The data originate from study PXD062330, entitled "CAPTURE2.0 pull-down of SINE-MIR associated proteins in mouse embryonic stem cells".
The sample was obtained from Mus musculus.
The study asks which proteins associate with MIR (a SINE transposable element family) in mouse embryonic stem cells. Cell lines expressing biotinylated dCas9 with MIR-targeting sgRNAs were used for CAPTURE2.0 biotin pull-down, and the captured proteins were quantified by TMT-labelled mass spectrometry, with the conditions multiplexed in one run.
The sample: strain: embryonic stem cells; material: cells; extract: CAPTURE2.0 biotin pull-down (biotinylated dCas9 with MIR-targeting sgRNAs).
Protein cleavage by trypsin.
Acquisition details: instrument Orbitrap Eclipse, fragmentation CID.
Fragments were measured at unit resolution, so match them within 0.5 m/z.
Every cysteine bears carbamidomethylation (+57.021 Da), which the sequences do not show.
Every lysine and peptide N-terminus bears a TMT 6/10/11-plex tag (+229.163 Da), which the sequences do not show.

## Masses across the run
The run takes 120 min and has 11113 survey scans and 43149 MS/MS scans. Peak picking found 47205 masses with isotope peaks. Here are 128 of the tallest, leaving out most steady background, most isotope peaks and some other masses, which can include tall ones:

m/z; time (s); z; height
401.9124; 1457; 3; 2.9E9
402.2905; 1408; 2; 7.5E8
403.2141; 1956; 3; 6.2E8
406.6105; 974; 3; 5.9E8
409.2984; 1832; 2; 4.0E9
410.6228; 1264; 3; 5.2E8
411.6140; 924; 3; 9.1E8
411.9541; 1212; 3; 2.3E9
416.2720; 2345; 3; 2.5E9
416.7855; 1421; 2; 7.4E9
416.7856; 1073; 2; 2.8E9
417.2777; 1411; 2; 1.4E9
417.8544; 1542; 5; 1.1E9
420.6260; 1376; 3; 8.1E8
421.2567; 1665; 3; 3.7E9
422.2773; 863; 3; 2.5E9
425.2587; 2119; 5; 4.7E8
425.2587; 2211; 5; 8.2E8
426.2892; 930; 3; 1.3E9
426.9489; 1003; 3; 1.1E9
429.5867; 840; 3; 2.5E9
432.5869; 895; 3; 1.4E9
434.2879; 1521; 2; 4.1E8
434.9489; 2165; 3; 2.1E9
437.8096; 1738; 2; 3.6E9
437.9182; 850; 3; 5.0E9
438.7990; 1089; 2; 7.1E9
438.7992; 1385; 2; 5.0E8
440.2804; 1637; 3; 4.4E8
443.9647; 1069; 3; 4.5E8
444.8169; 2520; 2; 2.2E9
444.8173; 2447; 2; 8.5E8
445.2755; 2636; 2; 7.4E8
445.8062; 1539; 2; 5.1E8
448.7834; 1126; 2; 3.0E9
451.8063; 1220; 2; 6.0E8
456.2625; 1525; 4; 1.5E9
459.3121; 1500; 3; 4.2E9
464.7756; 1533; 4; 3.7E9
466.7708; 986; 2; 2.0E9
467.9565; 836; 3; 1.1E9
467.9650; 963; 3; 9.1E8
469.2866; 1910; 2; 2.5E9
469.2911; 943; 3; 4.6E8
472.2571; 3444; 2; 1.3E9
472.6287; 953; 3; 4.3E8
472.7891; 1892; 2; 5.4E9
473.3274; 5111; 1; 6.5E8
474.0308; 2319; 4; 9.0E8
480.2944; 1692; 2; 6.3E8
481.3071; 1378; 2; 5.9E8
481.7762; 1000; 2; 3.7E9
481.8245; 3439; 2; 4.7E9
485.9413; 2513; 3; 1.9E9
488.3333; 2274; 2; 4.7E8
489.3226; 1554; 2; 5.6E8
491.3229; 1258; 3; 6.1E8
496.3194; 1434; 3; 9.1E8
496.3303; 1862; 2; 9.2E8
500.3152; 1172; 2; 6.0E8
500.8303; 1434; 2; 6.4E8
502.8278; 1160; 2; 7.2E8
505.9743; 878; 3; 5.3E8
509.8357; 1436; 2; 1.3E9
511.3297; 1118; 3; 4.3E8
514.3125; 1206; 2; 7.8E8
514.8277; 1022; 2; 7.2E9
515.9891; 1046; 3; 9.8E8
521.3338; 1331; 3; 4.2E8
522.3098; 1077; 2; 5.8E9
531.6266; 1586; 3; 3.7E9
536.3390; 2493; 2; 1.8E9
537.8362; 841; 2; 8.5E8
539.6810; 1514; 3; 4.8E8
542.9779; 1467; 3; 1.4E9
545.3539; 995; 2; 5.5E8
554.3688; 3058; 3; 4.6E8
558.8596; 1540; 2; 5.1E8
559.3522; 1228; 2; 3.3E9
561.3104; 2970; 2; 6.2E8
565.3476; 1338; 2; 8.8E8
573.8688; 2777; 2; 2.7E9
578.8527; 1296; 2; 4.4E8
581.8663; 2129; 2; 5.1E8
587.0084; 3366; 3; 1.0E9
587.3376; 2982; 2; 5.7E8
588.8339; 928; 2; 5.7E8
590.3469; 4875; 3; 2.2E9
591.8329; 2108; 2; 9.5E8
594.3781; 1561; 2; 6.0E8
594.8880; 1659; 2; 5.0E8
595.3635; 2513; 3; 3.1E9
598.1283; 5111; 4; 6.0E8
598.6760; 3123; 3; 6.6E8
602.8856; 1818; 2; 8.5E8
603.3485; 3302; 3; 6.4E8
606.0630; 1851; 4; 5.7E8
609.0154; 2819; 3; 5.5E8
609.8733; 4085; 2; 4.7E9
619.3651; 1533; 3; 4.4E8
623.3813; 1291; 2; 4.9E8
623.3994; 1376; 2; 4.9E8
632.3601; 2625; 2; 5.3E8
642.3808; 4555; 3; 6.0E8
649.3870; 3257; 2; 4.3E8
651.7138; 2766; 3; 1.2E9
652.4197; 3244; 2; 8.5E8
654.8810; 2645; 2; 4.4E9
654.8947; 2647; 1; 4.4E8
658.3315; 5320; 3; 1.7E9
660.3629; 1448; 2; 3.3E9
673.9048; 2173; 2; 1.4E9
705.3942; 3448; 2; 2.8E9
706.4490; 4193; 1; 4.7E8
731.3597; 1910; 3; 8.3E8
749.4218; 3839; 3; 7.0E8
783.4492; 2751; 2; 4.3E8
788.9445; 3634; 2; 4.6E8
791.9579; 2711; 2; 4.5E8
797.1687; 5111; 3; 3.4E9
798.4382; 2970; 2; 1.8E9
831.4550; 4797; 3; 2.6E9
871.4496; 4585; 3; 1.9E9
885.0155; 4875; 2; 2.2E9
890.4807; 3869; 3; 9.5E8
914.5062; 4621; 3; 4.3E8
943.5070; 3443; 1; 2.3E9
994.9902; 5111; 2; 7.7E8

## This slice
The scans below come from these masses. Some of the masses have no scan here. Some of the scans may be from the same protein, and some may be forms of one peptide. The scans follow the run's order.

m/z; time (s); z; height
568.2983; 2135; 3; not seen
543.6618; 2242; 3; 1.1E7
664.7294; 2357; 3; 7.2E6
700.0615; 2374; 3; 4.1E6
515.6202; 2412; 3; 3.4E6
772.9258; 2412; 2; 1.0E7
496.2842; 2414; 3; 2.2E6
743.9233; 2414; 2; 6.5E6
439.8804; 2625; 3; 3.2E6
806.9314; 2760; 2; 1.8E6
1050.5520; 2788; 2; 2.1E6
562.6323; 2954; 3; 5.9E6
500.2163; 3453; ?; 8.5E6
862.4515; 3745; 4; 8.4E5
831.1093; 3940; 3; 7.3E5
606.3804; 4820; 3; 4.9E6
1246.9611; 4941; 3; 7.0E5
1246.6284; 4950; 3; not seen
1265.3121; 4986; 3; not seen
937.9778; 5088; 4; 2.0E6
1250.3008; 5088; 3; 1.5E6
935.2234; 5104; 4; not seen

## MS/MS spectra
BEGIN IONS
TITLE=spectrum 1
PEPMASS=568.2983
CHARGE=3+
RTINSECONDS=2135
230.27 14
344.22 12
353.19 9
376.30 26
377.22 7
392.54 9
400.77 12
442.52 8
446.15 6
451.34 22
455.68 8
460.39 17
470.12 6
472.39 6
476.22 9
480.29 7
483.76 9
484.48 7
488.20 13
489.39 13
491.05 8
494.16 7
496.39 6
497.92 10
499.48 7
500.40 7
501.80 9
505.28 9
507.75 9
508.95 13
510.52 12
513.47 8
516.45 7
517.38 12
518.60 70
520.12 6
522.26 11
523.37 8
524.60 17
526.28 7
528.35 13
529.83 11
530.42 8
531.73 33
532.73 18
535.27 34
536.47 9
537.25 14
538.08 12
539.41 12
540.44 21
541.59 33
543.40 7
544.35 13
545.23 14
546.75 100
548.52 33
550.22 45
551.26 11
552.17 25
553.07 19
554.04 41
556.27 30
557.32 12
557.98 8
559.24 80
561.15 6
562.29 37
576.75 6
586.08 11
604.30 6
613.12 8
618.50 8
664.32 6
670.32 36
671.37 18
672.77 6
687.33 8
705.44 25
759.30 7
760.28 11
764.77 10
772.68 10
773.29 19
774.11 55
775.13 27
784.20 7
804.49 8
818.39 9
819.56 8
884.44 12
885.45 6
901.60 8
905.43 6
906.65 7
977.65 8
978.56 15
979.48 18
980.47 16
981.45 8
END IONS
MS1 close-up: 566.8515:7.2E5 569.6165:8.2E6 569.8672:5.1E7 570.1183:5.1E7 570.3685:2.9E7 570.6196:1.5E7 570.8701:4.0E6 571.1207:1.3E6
Possible peptides:
1. VM[Oxidation]QTLTLGEDHGR with an M+1 precursor: confident, 99%
Peaks accounted for: 392.54 y7^2 | 460.39 b6^2 | 476.22 b2 | 499.48 y9^2 | 545.23 b8^2 | 550.22 y10^2 | 562.29 precursor-18^3 | 604.30 b3 | 670.32 y6 | 671.37 y6+i | 687.33 y12^2 or b4-18 | 705.44 b4 | 818.39 b5 | 884.44 y8 | 885.45 y8+i

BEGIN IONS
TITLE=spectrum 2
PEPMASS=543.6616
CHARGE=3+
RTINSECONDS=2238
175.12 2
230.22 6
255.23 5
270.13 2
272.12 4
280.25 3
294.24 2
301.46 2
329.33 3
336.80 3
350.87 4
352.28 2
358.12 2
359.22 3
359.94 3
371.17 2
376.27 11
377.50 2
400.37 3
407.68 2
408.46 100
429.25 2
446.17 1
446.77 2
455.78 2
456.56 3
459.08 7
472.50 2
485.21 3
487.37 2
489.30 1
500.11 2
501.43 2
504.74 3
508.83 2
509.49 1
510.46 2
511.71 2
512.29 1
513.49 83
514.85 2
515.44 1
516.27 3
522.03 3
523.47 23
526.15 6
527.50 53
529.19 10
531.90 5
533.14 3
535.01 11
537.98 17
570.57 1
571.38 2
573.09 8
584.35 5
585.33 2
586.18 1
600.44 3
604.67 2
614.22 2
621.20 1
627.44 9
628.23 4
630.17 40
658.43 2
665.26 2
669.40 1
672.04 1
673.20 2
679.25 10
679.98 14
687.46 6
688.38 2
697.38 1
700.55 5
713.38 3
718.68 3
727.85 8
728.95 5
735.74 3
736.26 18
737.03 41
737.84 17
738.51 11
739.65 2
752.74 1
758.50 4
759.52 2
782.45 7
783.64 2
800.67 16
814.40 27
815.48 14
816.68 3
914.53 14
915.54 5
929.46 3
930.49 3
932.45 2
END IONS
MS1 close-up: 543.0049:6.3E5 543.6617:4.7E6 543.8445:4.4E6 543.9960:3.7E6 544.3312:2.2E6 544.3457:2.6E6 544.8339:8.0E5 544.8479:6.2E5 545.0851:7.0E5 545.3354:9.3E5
Possible peptides:
1. KLDTEVNVPR: confident, 99%
Peaks accounted for: 272.12 y2 | 485.21 y4 | 523.47 b5^2 | 537.98 precursor-18^3 | 584.35 y5 | 585.33 y5+i | 630.17 b7^2 | 679.25 b8^2 | 700.55 b2 | 713.38 y6 | 727.85 b9^2 | 814.40 y7 | 929.46 y8

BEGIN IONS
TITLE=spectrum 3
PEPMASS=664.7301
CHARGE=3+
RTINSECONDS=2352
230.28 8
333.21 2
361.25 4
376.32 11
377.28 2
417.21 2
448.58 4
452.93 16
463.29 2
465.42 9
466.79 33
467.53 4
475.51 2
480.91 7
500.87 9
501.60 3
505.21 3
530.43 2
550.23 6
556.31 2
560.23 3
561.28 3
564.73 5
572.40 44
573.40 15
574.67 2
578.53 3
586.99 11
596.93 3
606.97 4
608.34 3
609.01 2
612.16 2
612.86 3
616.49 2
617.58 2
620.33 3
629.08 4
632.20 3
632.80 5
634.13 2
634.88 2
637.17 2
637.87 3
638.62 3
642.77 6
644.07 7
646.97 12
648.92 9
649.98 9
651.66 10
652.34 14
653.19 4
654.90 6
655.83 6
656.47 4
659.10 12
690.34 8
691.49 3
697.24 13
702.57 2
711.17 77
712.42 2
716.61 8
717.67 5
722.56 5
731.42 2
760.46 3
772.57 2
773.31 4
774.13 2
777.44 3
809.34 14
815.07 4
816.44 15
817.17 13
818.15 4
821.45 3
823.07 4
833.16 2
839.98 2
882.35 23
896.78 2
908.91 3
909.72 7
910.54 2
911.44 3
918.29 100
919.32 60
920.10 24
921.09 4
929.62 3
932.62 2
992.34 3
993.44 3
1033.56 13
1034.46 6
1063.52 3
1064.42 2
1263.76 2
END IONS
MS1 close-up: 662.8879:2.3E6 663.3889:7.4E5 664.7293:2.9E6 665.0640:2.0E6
Possible peptides:
1. MSLESSQAKPVK: confident, 99%
Peaks accounted for: 333.21 a1 | 361.25 b1 | 376.32 y1 | 377.28 y1+i | 465.42 y4^2 | 500.87 y5^2 | 561.28 b3 | 572.40 y3 | 573.40 y3+i | 652.34 y8^2 | 659.10 precursor-18^3 | 690.34 b4 | 691.49 b4+i | 711.17 b9^2 | 716.61 y9^2 | 777.44 b5 | 809.34 b11^2 | 816.44 y11^2 | 929.62 y4 | 992.34 b7 | 1063.52 b8 | 1064.42 b8+i

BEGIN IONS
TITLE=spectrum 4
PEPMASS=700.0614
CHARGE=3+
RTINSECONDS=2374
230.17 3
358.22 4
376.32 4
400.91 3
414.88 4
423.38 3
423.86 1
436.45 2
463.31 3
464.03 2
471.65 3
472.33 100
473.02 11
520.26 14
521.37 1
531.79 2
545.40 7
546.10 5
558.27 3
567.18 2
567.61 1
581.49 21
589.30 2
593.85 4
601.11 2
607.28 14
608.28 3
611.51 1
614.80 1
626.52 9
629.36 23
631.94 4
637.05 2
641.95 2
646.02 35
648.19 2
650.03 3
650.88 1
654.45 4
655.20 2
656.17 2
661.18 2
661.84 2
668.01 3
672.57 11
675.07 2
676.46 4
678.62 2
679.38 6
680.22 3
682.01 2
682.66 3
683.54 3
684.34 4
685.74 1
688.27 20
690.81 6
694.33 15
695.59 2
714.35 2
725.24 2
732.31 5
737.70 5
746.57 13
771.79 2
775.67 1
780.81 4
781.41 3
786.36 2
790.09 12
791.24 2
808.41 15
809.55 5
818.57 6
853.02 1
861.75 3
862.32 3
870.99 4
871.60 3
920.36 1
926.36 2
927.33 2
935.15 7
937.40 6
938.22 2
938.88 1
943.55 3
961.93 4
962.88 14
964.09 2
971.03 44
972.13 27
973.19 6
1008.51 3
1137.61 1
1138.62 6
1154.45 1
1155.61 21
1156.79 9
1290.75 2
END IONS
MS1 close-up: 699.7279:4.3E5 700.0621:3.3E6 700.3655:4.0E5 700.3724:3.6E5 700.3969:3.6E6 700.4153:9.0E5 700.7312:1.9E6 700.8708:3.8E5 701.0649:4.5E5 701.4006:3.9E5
Possible peptides:
1. QKLDFAENSSGSK: confident, 99%
Peaks accounted for: 376.32 y1 | 463.31 y2 | 472.33 b4^2 | 520.26 y3 | 521.37 y3+i | 581.49 b6^2 | 607.28 y4 | 608.28 y4+i | 646.02 b7^2 | 694.33 y5 | 746.57 b9^2 | 790.09 b10^2 | 808.41 y6 | 809.55 y6+i | 818.57 b11^2 | 870.99 y12^2 | 937.40 y7 | 938.22 y7+i | 943.55 b4 | 1008.51 y8 | 1155.61 y9 | 1156.79 y9+i

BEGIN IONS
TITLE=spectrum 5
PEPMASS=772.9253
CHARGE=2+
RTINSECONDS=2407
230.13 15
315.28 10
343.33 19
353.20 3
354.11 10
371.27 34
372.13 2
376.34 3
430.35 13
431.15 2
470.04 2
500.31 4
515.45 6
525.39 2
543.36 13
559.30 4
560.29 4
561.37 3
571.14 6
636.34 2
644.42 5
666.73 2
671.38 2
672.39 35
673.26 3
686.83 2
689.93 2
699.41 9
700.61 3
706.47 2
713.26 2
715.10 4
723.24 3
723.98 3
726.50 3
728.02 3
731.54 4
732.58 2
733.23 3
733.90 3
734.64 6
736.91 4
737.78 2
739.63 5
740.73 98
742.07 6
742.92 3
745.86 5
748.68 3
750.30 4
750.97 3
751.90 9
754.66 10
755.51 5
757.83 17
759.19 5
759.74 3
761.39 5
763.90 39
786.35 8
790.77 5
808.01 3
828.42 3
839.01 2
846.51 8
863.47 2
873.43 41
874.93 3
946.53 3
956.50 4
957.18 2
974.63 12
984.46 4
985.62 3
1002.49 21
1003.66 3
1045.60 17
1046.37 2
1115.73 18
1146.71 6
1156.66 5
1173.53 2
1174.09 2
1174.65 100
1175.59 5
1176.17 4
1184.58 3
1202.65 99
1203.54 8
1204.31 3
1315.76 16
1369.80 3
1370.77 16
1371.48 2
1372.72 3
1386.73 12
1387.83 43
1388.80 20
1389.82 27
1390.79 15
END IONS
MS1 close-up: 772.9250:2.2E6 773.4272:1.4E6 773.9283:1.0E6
Possible peptides:
1. ISLESSQAEPVR: confident, 99%
Peaks accounted for: 315.28 a1 | 343.33 b1 | 371.27 y3 | 372.13 y3+i | 430.35 b2 | 431.15 b2+i | 500.31 y4 | 515.45 a3 | 525.39 b3-18 | 543.36 b3 | 644.42 a4 | 672.39 b4 | 673.26 b4+i | 699.41 y6 | 731.54 a5 | 763.90 precursor-18^2 | 786.35 y7 | 828.42 b6-18 | 846.51 b6 | 873.43 y8 | 946.53 a7 | 956.50 b7-18 | 974.63 b7 | 984.46 y9-18 | 1002.49 y9 | 1003.66 y9+i | 1045.60 b8 | 1115.73 y10 | 1156.66 b9-18 | 1174.65 b9 | 1175.59 b9+i | 1184.58 y11-18 | 1202.65 y11 | 1203.54 y11+i | 1370.77 b11

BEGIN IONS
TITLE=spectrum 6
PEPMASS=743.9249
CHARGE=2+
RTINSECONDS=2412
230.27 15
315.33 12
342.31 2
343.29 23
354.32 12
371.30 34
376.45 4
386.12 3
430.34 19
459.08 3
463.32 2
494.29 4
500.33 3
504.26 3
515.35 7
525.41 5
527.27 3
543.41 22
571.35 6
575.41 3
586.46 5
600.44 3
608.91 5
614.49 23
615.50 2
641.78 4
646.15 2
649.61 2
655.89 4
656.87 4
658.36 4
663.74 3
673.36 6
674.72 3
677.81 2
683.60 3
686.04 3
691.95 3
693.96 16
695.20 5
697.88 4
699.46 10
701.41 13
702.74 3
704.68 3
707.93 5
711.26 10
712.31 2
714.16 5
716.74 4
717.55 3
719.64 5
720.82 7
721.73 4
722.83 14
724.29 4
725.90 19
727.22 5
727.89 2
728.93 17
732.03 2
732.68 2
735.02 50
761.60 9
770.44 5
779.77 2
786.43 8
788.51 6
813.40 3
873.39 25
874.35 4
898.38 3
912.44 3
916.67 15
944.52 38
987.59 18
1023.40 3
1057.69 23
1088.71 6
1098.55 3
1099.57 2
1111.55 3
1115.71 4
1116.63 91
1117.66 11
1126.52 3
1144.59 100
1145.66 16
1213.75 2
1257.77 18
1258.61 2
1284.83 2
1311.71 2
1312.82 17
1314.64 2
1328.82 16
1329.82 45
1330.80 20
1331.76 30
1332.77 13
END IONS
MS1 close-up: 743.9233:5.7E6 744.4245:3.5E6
Possible peptides:
1. ISLASSQAEPVR: confident, 99%
Peaks accounted for: 315.33 a1 | 343.29 b1 | 354.32 y3-17 | 371.30 y3 | 430.34 b2 | 500.33 y4 | 515.35 a3 | 525.41 b3-18 | 543.41 b3 | 571.35 y5 | 586.46 a4 | 614.49 b4 | 615.50 b4+i | 699.46 y6 | 701.41 b5 | 735.02 precursor-18^2 | 770.44 b6-18 | 786.43 y7 | 788.51 b6 | 873.39 y8 | 874.35 y8+i | 916.67 b7 | 944.52 y9 | 987.59 b8 | 1057.69 y10 | 1098.55 b9-18 | 1116.63 b9 | 1117.66 b9+i | 1126.52 y11-18 | 1144.59 y11 | 1145.66 y11+i | 1213.75 b10 | 1312.82 b11

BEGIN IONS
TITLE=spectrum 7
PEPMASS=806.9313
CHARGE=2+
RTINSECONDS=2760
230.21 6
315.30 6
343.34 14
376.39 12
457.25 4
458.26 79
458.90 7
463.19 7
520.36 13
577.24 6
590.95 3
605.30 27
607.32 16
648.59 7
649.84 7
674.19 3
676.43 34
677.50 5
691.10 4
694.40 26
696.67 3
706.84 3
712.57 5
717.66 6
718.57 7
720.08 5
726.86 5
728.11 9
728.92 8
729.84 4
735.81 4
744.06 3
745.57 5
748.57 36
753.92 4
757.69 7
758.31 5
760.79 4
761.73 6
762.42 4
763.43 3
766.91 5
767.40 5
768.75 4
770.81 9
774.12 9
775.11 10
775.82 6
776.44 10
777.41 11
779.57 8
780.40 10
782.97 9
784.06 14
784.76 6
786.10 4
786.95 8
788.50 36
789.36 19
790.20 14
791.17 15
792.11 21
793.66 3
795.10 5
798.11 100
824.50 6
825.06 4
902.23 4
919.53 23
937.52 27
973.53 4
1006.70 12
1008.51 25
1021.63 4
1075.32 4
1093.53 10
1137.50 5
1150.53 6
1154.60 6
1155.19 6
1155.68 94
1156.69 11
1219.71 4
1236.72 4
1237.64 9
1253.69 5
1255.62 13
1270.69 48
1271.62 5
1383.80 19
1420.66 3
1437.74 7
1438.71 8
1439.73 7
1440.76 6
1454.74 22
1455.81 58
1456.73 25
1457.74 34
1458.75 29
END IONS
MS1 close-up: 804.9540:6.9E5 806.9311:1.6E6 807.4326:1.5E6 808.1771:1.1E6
Against scan 4, this peptide measures about 485.31 Da lighter. Shared peaks include scan 4's y1, y3, y4, y5, y7, y8 and y9. Shifted by that mass: scan 4's b4 to 458.26 (b2 here).
Possible peptides:
1. LDFAENSSGSK: confident, 99%
Peaks accounted for: 315.30 a1 | 343.34 b1 | 376.39 y1 | 458.26 b2 | 520.36 y3 | 605.30 b3 | 607.32 y4 | 676.43 b4 | 677.50 b4+i | 694.40 y5 | 798.11 precursor-18^2 | 919.53 b6 | 937.52 y7 | 1008.51 y8 | 1093.53 b8 | 1150.53 b9 | 1155.68 y9 | 1156.69 y9+i | 1219.71 b10-18 | 1237.64 b10 | 1253.69 y10-17 | 1270.69 y10 | 1271.62 y10+i

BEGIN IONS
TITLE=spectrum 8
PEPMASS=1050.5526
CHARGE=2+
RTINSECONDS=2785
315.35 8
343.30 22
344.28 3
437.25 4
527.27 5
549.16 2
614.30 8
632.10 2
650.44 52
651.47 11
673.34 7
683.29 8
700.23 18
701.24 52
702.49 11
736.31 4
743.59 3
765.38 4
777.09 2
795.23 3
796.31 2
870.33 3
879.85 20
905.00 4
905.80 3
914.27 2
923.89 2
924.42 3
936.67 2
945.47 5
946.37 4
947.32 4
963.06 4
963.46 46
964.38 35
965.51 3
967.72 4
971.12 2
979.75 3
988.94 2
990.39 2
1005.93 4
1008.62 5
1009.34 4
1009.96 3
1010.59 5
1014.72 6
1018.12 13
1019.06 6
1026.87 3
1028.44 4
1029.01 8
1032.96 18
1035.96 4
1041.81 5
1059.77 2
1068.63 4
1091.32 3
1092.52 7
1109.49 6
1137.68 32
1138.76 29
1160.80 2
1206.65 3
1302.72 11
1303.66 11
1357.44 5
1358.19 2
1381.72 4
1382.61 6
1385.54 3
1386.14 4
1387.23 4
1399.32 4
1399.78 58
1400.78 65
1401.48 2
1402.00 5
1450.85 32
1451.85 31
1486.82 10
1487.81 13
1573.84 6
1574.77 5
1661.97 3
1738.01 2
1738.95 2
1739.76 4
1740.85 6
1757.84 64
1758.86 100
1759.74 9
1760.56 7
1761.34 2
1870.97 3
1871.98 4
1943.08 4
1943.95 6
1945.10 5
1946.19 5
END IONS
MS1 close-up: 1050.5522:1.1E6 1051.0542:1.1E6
Possible peptides:
1. LPSSSPPLEPTDTSVTSR: confident, 99%
Peaks accounted for: 315.35 a1 | 343.30 b1 | 527.27 b3 | 614.30 b4 | 650.44 y6 | 651.47 y6+i | 700.23 y13^2 | 765.38 y7 | 879.85 y17^2 | 945.47 y9-18 | 946.37 y9-18+i | 963.46 y9 | 964.38 y9+i | 1008.62 b8 | 1092.52 y10 | 1137.68 b9 | 1138.76 b9+i | 1302.72 y12 | 1381.72 y13-18 | 1399.78 y13 | 1450.85 b12 | 1451.85 b12+i | 1486.82 y14 | 1573.84 y15 | 1574.77 y15+i | 1738.01 b15 | 1738.95 b15+i | 1740.85 y17-17 | 1757.84 y17

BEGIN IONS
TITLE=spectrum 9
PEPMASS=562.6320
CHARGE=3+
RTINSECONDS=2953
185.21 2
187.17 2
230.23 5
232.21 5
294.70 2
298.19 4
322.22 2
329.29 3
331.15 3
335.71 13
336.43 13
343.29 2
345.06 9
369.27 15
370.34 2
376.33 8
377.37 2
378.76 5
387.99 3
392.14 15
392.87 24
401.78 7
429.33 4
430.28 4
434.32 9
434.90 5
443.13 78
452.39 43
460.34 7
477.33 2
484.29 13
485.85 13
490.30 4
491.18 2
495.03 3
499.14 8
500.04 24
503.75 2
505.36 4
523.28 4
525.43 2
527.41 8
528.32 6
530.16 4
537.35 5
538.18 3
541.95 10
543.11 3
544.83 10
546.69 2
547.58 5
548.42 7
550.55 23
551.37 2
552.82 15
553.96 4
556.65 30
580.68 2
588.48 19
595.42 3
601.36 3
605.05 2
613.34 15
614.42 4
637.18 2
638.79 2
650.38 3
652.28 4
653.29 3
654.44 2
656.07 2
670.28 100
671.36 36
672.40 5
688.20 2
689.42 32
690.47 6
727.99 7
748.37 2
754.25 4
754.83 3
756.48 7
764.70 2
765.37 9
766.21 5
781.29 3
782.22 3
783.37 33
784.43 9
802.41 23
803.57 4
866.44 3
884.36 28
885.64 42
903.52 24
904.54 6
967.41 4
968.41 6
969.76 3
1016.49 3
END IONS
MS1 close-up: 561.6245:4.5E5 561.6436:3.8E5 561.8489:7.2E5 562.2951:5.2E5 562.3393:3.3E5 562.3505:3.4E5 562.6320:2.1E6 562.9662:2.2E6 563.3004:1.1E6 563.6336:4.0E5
Possible peptides:
1. VMQTLTLGEDHGR: confident, 99%
Peaks accounted for: 232.21 y2 | 329.29 b1 | 335.71 y6^2 | 369.27 y3 | 370.34 y3+i | 392.14 y7^2 | 443.13 y8^2 | 452.39 b6^2 | 460.34 b2 | 484.29 y4 | 499.14 y9^2 | 556.65 precursor-18^3 | 588.48 b3 | 613.34 y5 | 614.42 y5+i | 670.28 y6 | 671.36 y6+i | 689.42 b4 | 690.47 b4+i | 765.37 y7-18 | 766.21 y7-18+i | 783.37 y7 | 802.41 b5 | 803.57 b5+i | 884.36 y8 | 903.52 b6 | 904.54 b6+i

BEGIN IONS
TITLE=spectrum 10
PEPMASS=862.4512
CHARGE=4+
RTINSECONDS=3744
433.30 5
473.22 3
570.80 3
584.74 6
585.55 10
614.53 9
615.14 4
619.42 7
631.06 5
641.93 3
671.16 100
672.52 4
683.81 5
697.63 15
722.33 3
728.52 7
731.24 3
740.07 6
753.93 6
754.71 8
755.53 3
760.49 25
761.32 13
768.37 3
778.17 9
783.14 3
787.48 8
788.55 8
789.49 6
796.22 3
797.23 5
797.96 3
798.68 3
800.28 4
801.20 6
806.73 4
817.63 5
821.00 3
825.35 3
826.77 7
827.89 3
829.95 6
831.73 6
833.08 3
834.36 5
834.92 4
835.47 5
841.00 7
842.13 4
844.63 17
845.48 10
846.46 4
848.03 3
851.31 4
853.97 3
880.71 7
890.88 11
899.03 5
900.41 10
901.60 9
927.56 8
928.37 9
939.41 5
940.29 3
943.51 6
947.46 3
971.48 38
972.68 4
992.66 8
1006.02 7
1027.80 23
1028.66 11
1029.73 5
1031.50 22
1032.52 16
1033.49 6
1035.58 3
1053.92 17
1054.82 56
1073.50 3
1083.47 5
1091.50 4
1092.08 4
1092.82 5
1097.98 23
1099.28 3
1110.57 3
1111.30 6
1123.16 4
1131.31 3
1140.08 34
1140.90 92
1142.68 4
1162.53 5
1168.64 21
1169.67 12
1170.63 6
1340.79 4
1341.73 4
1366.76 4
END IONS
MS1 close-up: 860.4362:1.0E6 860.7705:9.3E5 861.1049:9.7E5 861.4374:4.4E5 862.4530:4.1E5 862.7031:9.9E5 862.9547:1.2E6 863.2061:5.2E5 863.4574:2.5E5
Possible peptides:
1. NELSGGIMHPQISGEIVDLPREPEGEGK: confident, 99%
Peaks accounted for: 433.30 y2 | 473.22 b2 | 614.53 y9^2 | 619.42 y4 | 671.16 y10^2 | 697.63 b11^2 | 760.49 y19^3 | 778.17 y12^2 | 787.48 b6 | 900.41 b7 | 927.56 y15^2 | 971.48 y16^2 | 1027.80 y17^2 | 1031.50 b8 | 1032.52 b8+i | 1053.92 b18^2 | 1140.08 y19^2 | 1168.64 b9 | 1169.67 b9+i | 1340.79 y10

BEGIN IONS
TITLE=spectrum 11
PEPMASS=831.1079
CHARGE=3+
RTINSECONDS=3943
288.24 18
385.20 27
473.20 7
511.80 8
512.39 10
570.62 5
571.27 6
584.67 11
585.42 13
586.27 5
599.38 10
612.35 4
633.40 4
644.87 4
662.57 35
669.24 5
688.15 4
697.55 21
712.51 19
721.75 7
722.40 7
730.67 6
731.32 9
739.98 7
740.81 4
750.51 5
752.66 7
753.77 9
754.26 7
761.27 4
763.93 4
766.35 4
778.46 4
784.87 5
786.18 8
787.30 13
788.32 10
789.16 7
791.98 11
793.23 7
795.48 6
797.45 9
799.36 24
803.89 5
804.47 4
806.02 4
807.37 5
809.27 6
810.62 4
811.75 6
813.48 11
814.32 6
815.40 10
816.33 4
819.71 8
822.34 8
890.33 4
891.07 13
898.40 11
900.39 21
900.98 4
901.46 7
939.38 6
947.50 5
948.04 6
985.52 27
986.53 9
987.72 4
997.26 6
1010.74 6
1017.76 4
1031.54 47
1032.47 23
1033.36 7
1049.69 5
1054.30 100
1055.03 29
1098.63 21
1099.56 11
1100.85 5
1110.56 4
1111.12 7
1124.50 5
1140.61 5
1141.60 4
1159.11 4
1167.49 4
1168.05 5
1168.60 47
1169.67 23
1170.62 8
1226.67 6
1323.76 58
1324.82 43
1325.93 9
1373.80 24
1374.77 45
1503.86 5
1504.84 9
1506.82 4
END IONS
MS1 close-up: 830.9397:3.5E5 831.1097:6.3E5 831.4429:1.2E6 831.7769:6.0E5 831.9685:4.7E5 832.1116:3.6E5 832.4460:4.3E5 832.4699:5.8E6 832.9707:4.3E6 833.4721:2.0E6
Against scan 10, the neutral mass is about 955.47 Da lighter. The peaks in common include that scan's b2, b7, b8, b9, b11^2 and b18^2. Moved by the same mass, divided by the ion's charge: that scan's y10 to 385.20 (y3 here), y19^2 to 662.57 (y12^2 here).
Possible peptides:
1. NELSGGIMHPQISGEIVDLPR: confident, 99%
Peaks accounted for: 385.20 y3 | 473.20 b2 | 584.67 b9^2 | 599.38 y5 | 633.40 b10^2 | 662.57 y12^2 | 697.55 b11^2 | 712.51 y6 | 731.32 y13^2 | 753.77 b12^2 | 787.30 b6 or y14-18^2 | 797.45 b13^2 | 898.40 y8 | 900.39 b7 | 985.52 y9 | 986.53 y9+i | 1031.54 b8 | 1032.47 b8+i | 1054.30 b18^2 | 1098.63 y10 | 1099.56 y10+i | 1110.56 b19^2 | 1140.61 a9 | 1159.11 b20^2 | 1168.60 b9 | 1169.67 b9+i | 1226.67 y11 | 1323.76 y12 | 1324.82 y12+i | 1506.82 b12

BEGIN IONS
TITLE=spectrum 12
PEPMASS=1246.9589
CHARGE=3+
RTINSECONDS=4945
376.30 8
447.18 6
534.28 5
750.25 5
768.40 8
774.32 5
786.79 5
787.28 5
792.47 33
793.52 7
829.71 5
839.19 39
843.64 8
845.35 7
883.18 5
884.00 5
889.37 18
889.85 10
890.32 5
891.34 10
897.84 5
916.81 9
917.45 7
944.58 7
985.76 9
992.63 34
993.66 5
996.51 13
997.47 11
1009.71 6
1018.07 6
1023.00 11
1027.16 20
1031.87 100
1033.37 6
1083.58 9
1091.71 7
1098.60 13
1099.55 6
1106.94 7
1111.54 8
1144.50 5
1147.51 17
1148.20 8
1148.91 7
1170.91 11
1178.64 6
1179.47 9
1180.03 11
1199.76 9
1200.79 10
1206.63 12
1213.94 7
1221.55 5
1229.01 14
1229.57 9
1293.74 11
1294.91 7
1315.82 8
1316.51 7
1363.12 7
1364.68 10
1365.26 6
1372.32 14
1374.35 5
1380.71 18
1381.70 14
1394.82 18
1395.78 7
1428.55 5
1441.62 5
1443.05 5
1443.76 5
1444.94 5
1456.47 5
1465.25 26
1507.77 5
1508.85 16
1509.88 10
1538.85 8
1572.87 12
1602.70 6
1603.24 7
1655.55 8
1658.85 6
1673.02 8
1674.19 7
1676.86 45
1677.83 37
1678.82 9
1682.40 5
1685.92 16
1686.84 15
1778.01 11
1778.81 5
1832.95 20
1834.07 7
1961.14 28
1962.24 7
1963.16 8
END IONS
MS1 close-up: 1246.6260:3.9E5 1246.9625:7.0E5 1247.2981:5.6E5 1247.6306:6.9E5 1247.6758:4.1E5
Possible peptides:
1. AQPLEDLDGFQ[Deamidated]ELFQTPAGASDSVTVEESAK: tentative, 50%
2. AQPLEDLDGFQELFQ[Deamidated]TPAGASDSVTVEESAK: doubtful, 35%
These differ only in where the modification sits.
Fragments explained for the leading candidate: 376.30 y1 | 447.18 y2 | 534.28 y3 | 768.40 b5 | 792.47 y5 | 793.52 y5+i | 839.19 y15^2 | 889.37 y16^2 | 944.58 y17-18^2 | 992.63 y7 | 993.66 y7+i | 996.51 b7 | 1018.07 y18-18^2 | 1023.00 b16-18^2 | 1027.16 y18^2 | 1031.87 b16^2 | 1083.58 y19^2 or a8 | 1091.71 y8 | 1111.54 b8 | 1144.50 b19^2 | 1148.20 y20^2 | 1178.64 y9 | 1180.03 b20^2 | 1293.74 y10 | 1294.91 y10+i | 1315.82 b23-18^2 or b10 | 1363.12 y24-18^2 | 1365.26 b24-18^2 | 1372.32 y24^2 | 1374.35 b24^2 | 1380.71 y11 | 1381.70 y11+i | 1465.25 b26-18^2 | 1508.85 y13 | 1509.88 y13+i | 1538.85 b27^2 | 1603.24 b28^2 | 1676.86 y15 | 1677.83 y15+i | 1682.40 b30^2 | 1778.01 y16 | 1778.81 y16+i

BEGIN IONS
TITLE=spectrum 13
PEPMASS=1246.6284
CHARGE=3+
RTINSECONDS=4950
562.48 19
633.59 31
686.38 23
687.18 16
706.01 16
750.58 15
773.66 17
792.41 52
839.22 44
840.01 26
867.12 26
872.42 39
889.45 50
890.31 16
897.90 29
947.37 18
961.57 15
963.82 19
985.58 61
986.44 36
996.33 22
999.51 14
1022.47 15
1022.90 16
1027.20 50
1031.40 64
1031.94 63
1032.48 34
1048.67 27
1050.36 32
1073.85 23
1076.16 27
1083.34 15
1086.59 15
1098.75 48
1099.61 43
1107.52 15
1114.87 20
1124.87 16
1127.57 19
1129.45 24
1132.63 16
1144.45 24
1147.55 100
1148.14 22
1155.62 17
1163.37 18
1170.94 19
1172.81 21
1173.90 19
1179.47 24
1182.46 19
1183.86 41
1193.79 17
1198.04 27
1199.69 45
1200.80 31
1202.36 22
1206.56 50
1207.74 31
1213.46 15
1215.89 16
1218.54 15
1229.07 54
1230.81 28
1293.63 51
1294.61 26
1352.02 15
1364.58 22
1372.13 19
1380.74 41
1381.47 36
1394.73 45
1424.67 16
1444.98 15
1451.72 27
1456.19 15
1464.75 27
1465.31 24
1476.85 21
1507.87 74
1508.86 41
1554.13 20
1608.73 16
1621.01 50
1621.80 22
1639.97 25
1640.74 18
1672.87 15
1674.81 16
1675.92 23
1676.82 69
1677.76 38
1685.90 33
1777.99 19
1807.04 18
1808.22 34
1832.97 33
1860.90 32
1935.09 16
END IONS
Possible peptides:
1. AQPLEDLDGFQELFQTPAGASDSVTVEESAK: fairly confident, 90%
Peaks accounted for: 792.41 y5 | 839.22 y15^2 | 889.45 y16^2 | 1022.47 b16-18^2 | 1027.20 y18^2 | 1031.40 b16^2 | 1148.14 y20^2 | 1293.63 y10 | 1294.61 y10+i | 1372.13 y24^2 | 1380.74 y11 | 1424.67 b25^2 | 1451.72 y12 | 1464.75 b26-18^2 | 1476.85 y26-18^2 | 1672.87 b30-18^2 | 1676.82 y15 | 1677.76 y15+i | 1685.90 b13 | 1777.99 y16 | 1832.97 b14

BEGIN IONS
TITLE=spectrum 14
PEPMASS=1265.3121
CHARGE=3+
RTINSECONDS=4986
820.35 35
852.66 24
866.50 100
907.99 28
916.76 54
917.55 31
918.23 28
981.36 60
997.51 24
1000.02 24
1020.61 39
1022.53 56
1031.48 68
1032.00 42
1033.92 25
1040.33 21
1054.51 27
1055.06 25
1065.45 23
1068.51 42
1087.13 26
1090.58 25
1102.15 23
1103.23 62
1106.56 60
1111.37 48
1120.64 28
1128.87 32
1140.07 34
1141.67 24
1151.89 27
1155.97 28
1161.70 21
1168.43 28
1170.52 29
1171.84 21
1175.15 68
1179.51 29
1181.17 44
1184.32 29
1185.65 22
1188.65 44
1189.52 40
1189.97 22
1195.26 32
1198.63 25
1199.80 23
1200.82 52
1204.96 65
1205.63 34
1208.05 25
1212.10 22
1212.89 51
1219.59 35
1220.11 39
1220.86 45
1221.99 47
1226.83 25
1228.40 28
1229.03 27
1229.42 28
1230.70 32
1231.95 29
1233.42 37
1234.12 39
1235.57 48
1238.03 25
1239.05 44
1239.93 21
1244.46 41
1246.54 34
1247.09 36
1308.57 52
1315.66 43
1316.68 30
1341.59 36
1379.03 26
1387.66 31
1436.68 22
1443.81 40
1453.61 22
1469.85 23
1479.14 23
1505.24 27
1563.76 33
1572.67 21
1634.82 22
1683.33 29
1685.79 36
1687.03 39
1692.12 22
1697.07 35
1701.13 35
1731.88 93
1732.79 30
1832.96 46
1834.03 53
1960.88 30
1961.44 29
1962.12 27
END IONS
Possible peptides:
1. AQPLEDLDGFQELFQTPAGANDSVTVEESVK with an M+1 precursor: fairly confident, 85%
Peaks accounted for: 820.35 y5 | 866.50 y15^2 | 981.36 y17^2 or b15^2 | 1020.61 y7 | 1031.48 b16^2 | 1054.51 y18^2 | 1102.15 y19-18^2 | 1111.37 y19^2 | 1179.51 b20^2 | 1315.66 b10 | 1316.68 b10+i | 1341.59 y23^2 | 1387.66 b24^2 | 1443.81 b11 | 1563.76 y13 | 1572.67 b12 | 1634.82 y14 | 1683.33 y29^2 | 1685.79 b13 | 1731.88 y15 | 1732.79 y15+i | 1832.96 y16 or b14 | 1960.88 b15 or y17

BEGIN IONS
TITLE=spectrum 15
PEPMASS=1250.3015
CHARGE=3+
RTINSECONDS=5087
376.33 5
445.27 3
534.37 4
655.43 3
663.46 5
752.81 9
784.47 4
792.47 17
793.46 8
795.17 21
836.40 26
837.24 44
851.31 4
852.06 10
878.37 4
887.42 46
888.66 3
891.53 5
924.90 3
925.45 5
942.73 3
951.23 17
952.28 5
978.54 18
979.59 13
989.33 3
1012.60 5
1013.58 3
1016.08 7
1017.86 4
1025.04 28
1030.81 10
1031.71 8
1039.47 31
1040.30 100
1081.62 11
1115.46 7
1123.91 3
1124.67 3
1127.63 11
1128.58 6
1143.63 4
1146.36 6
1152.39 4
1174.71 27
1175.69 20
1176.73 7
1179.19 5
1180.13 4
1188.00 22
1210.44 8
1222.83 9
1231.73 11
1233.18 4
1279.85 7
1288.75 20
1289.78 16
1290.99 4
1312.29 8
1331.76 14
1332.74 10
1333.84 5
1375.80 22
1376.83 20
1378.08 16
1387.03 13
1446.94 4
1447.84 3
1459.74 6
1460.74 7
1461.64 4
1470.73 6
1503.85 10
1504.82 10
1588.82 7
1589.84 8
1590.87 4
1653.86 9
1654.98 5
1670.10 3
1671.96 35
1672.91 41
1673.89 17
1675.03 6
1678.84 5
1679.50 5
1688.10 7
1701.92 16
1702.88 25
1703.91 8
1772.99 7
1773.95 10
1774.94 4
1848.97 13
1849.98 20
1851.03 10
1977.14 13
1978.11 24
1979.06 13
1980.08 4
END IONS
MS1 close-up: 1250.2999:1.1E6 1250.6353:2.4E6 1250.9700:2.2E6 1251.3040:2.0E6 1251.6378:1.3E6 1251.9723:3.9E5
Possible peptides:
1. SQPLEDLDGFQELFQTPAGASNPVSVEESAK: confident, 99%
Peaks accounted for: 376.33 y1 | 445.27 b2 | 534.37 y3 | 655.43 b4 | 663.46 y4 | 784.47 b5 | 792.47 y5 | 793.46 y5+i | 795.17 b12^2 | 836.40 y15^2 | 887.42 y16^2 | 891.53 y6 | 951.23 y17^2 | 978.54 y7 | 979.59 y7+i | 1012.60 b7 | 1013.58 b7+i | 1030.81 b16-18^2 | 1039.47 b16^2 | 1127.63 b8 | 1128.58 b8+i | 1174.71 y9 | 1175.69 y9+i | 1188.00 b20^2 | 1288.75 y10 | 1289.78 y10+i | 1331.76 b10 | 1332.74 b10+i | 1375.80 y11 | 1376.83 y11+i | 1446.94 y12 | 1447.84 y12+i | 1459.74 b11 | 1460.74 b11+i | 1503.85 y13 | 1504.82 y13+i | 1588.82 b12 | 1589.84 b12+i | 1653.86 y15-18 | 1654.98 y15-18+i | 1671.96 y15 | 1672.91 y15+i | 1701.92 b13 | 1772.99 y16 | 1848.97 b14 | 1977.14 b15

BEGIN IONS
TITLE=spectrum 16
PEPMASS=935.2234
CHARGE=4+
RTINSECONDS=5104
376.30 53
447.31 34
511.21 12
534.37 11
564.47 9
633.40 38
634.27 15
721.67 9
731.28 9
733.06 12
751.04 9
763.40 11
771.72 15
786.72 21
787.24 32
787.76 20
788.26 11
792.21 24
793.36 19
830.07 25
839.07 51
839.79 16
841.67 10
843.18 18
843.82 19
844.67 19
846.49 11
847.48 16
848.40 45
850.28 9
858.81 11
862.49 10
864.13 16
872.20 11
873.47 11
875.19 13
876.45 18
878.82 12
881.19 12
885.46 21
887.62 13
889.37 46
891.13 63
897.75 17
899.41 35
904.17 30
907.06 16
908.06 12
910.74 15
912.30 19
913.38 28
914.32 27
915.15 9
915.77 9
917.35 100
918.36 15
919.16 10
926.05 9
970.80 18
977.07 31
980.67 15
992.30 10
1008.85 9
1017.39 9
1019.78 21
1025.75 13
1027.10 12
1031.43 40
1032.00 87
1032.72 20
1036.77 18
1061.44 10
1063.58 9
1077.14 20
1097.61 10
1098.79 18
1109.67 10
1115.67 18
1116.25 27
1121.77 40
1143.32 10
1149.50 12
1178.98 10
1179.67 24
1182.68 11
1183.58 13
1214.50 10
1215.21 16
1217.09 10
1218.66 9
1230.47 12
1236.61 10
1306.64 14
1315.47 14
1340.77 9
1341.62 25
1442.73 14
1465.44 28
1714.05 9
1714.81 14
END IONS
Same neutral mass as scan 13, at another charge, but 3 min later. The peaks in common include scan 13's y5, y15^2, y16^2 and y18^2.
Possible peptides:
1. AQPLEDLDGFQELFQTPAGASDSVTVEESAK: fairly confident, 90%
Peaks accounted for: 376.30 y1 | 447.31 y2 | 534.37 y3 | 792.21 y5 | 839.07 y15^2 | 889.37 y16^2 | 891.13 y6 | 992.30 y7 | 1027.10 y18^2 | 1032.00 b16^2 | 1115.67 b18^2 | 1179.67 b20^2

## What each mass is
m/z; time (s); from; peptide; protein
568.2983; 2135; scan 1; VM[Oxidation]QTLTLGEDHGR with an M+1 precursor; Mki67
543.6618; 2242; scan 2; KLDTEVNVPR; Mki67
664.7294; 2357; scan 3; MSLESSQAKPVK; Mki67
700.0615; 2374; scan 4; QKLDFAENSSGSK; Mki67
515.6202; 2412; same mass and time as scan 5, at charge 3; ISLESSQAEPVR; Mki67
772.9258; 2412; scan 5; ISLESSQAEPVR; Mki67
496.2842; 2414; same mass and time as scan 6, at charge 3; ISLASSQAEPVR; Mki67
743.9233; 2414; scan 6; ISLASSQAEPVR; Mki67
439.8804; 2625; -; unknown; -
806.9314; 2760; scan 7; LDFAENSSGSK; Mki67
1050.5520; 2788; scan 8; LPSSSPPLEPTDTSVTSR; Mki67
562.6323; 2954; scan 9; VMQTLTLGEDHGR; Mki67
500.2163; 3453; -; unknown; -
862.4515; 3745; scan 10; NELSGGIMHPQISGEIVDLPREPEGEGK; Mki67
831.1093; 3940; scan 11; NELSGGIMHPQISGEIVDLPR; Mki67
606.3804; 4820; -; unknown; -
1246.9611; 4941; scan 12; AQPLEDLDGFQ[Deamidated]ELFQTPAGASDSVTVEESAK (site uncertain); Mki67
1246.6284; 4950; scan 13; AQPLEDLDGFQELFQTPAGASDSVTVEESAK; Mki67
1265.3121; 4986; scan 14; AQPLEDLDGFQELFQTPAGANDSVTVEESVK with an M+1 precursor; Mki67
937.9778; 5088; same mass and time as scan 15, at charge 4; SQPLEDLDGFQELFQTPAGASNPVSVEESAK; Mki67
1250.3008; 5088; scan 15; SQPLEDLDGFQELFQTPAGASNPVSVEESAK; Mki67
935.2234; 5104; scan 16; AQPLEDLDGFQELFQTPAGASDSVTVEESAK; Mki67

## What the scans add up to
- Scans 1, 2, 3, 4, 5, 6, 7, 8, 9, 10, 11, 12, 13, 14, 15 and 16: 13 peptides of Proliferation marker protein Ki-67 (Mki67, E9PVX6). These scans cover residues 1940-1951, 2030-2060, 2147-2189, 2246-2258, 2268-2310, 2345-2357, 2421-2438, 2452-2479 and 2491-2500 of its 3177 residues.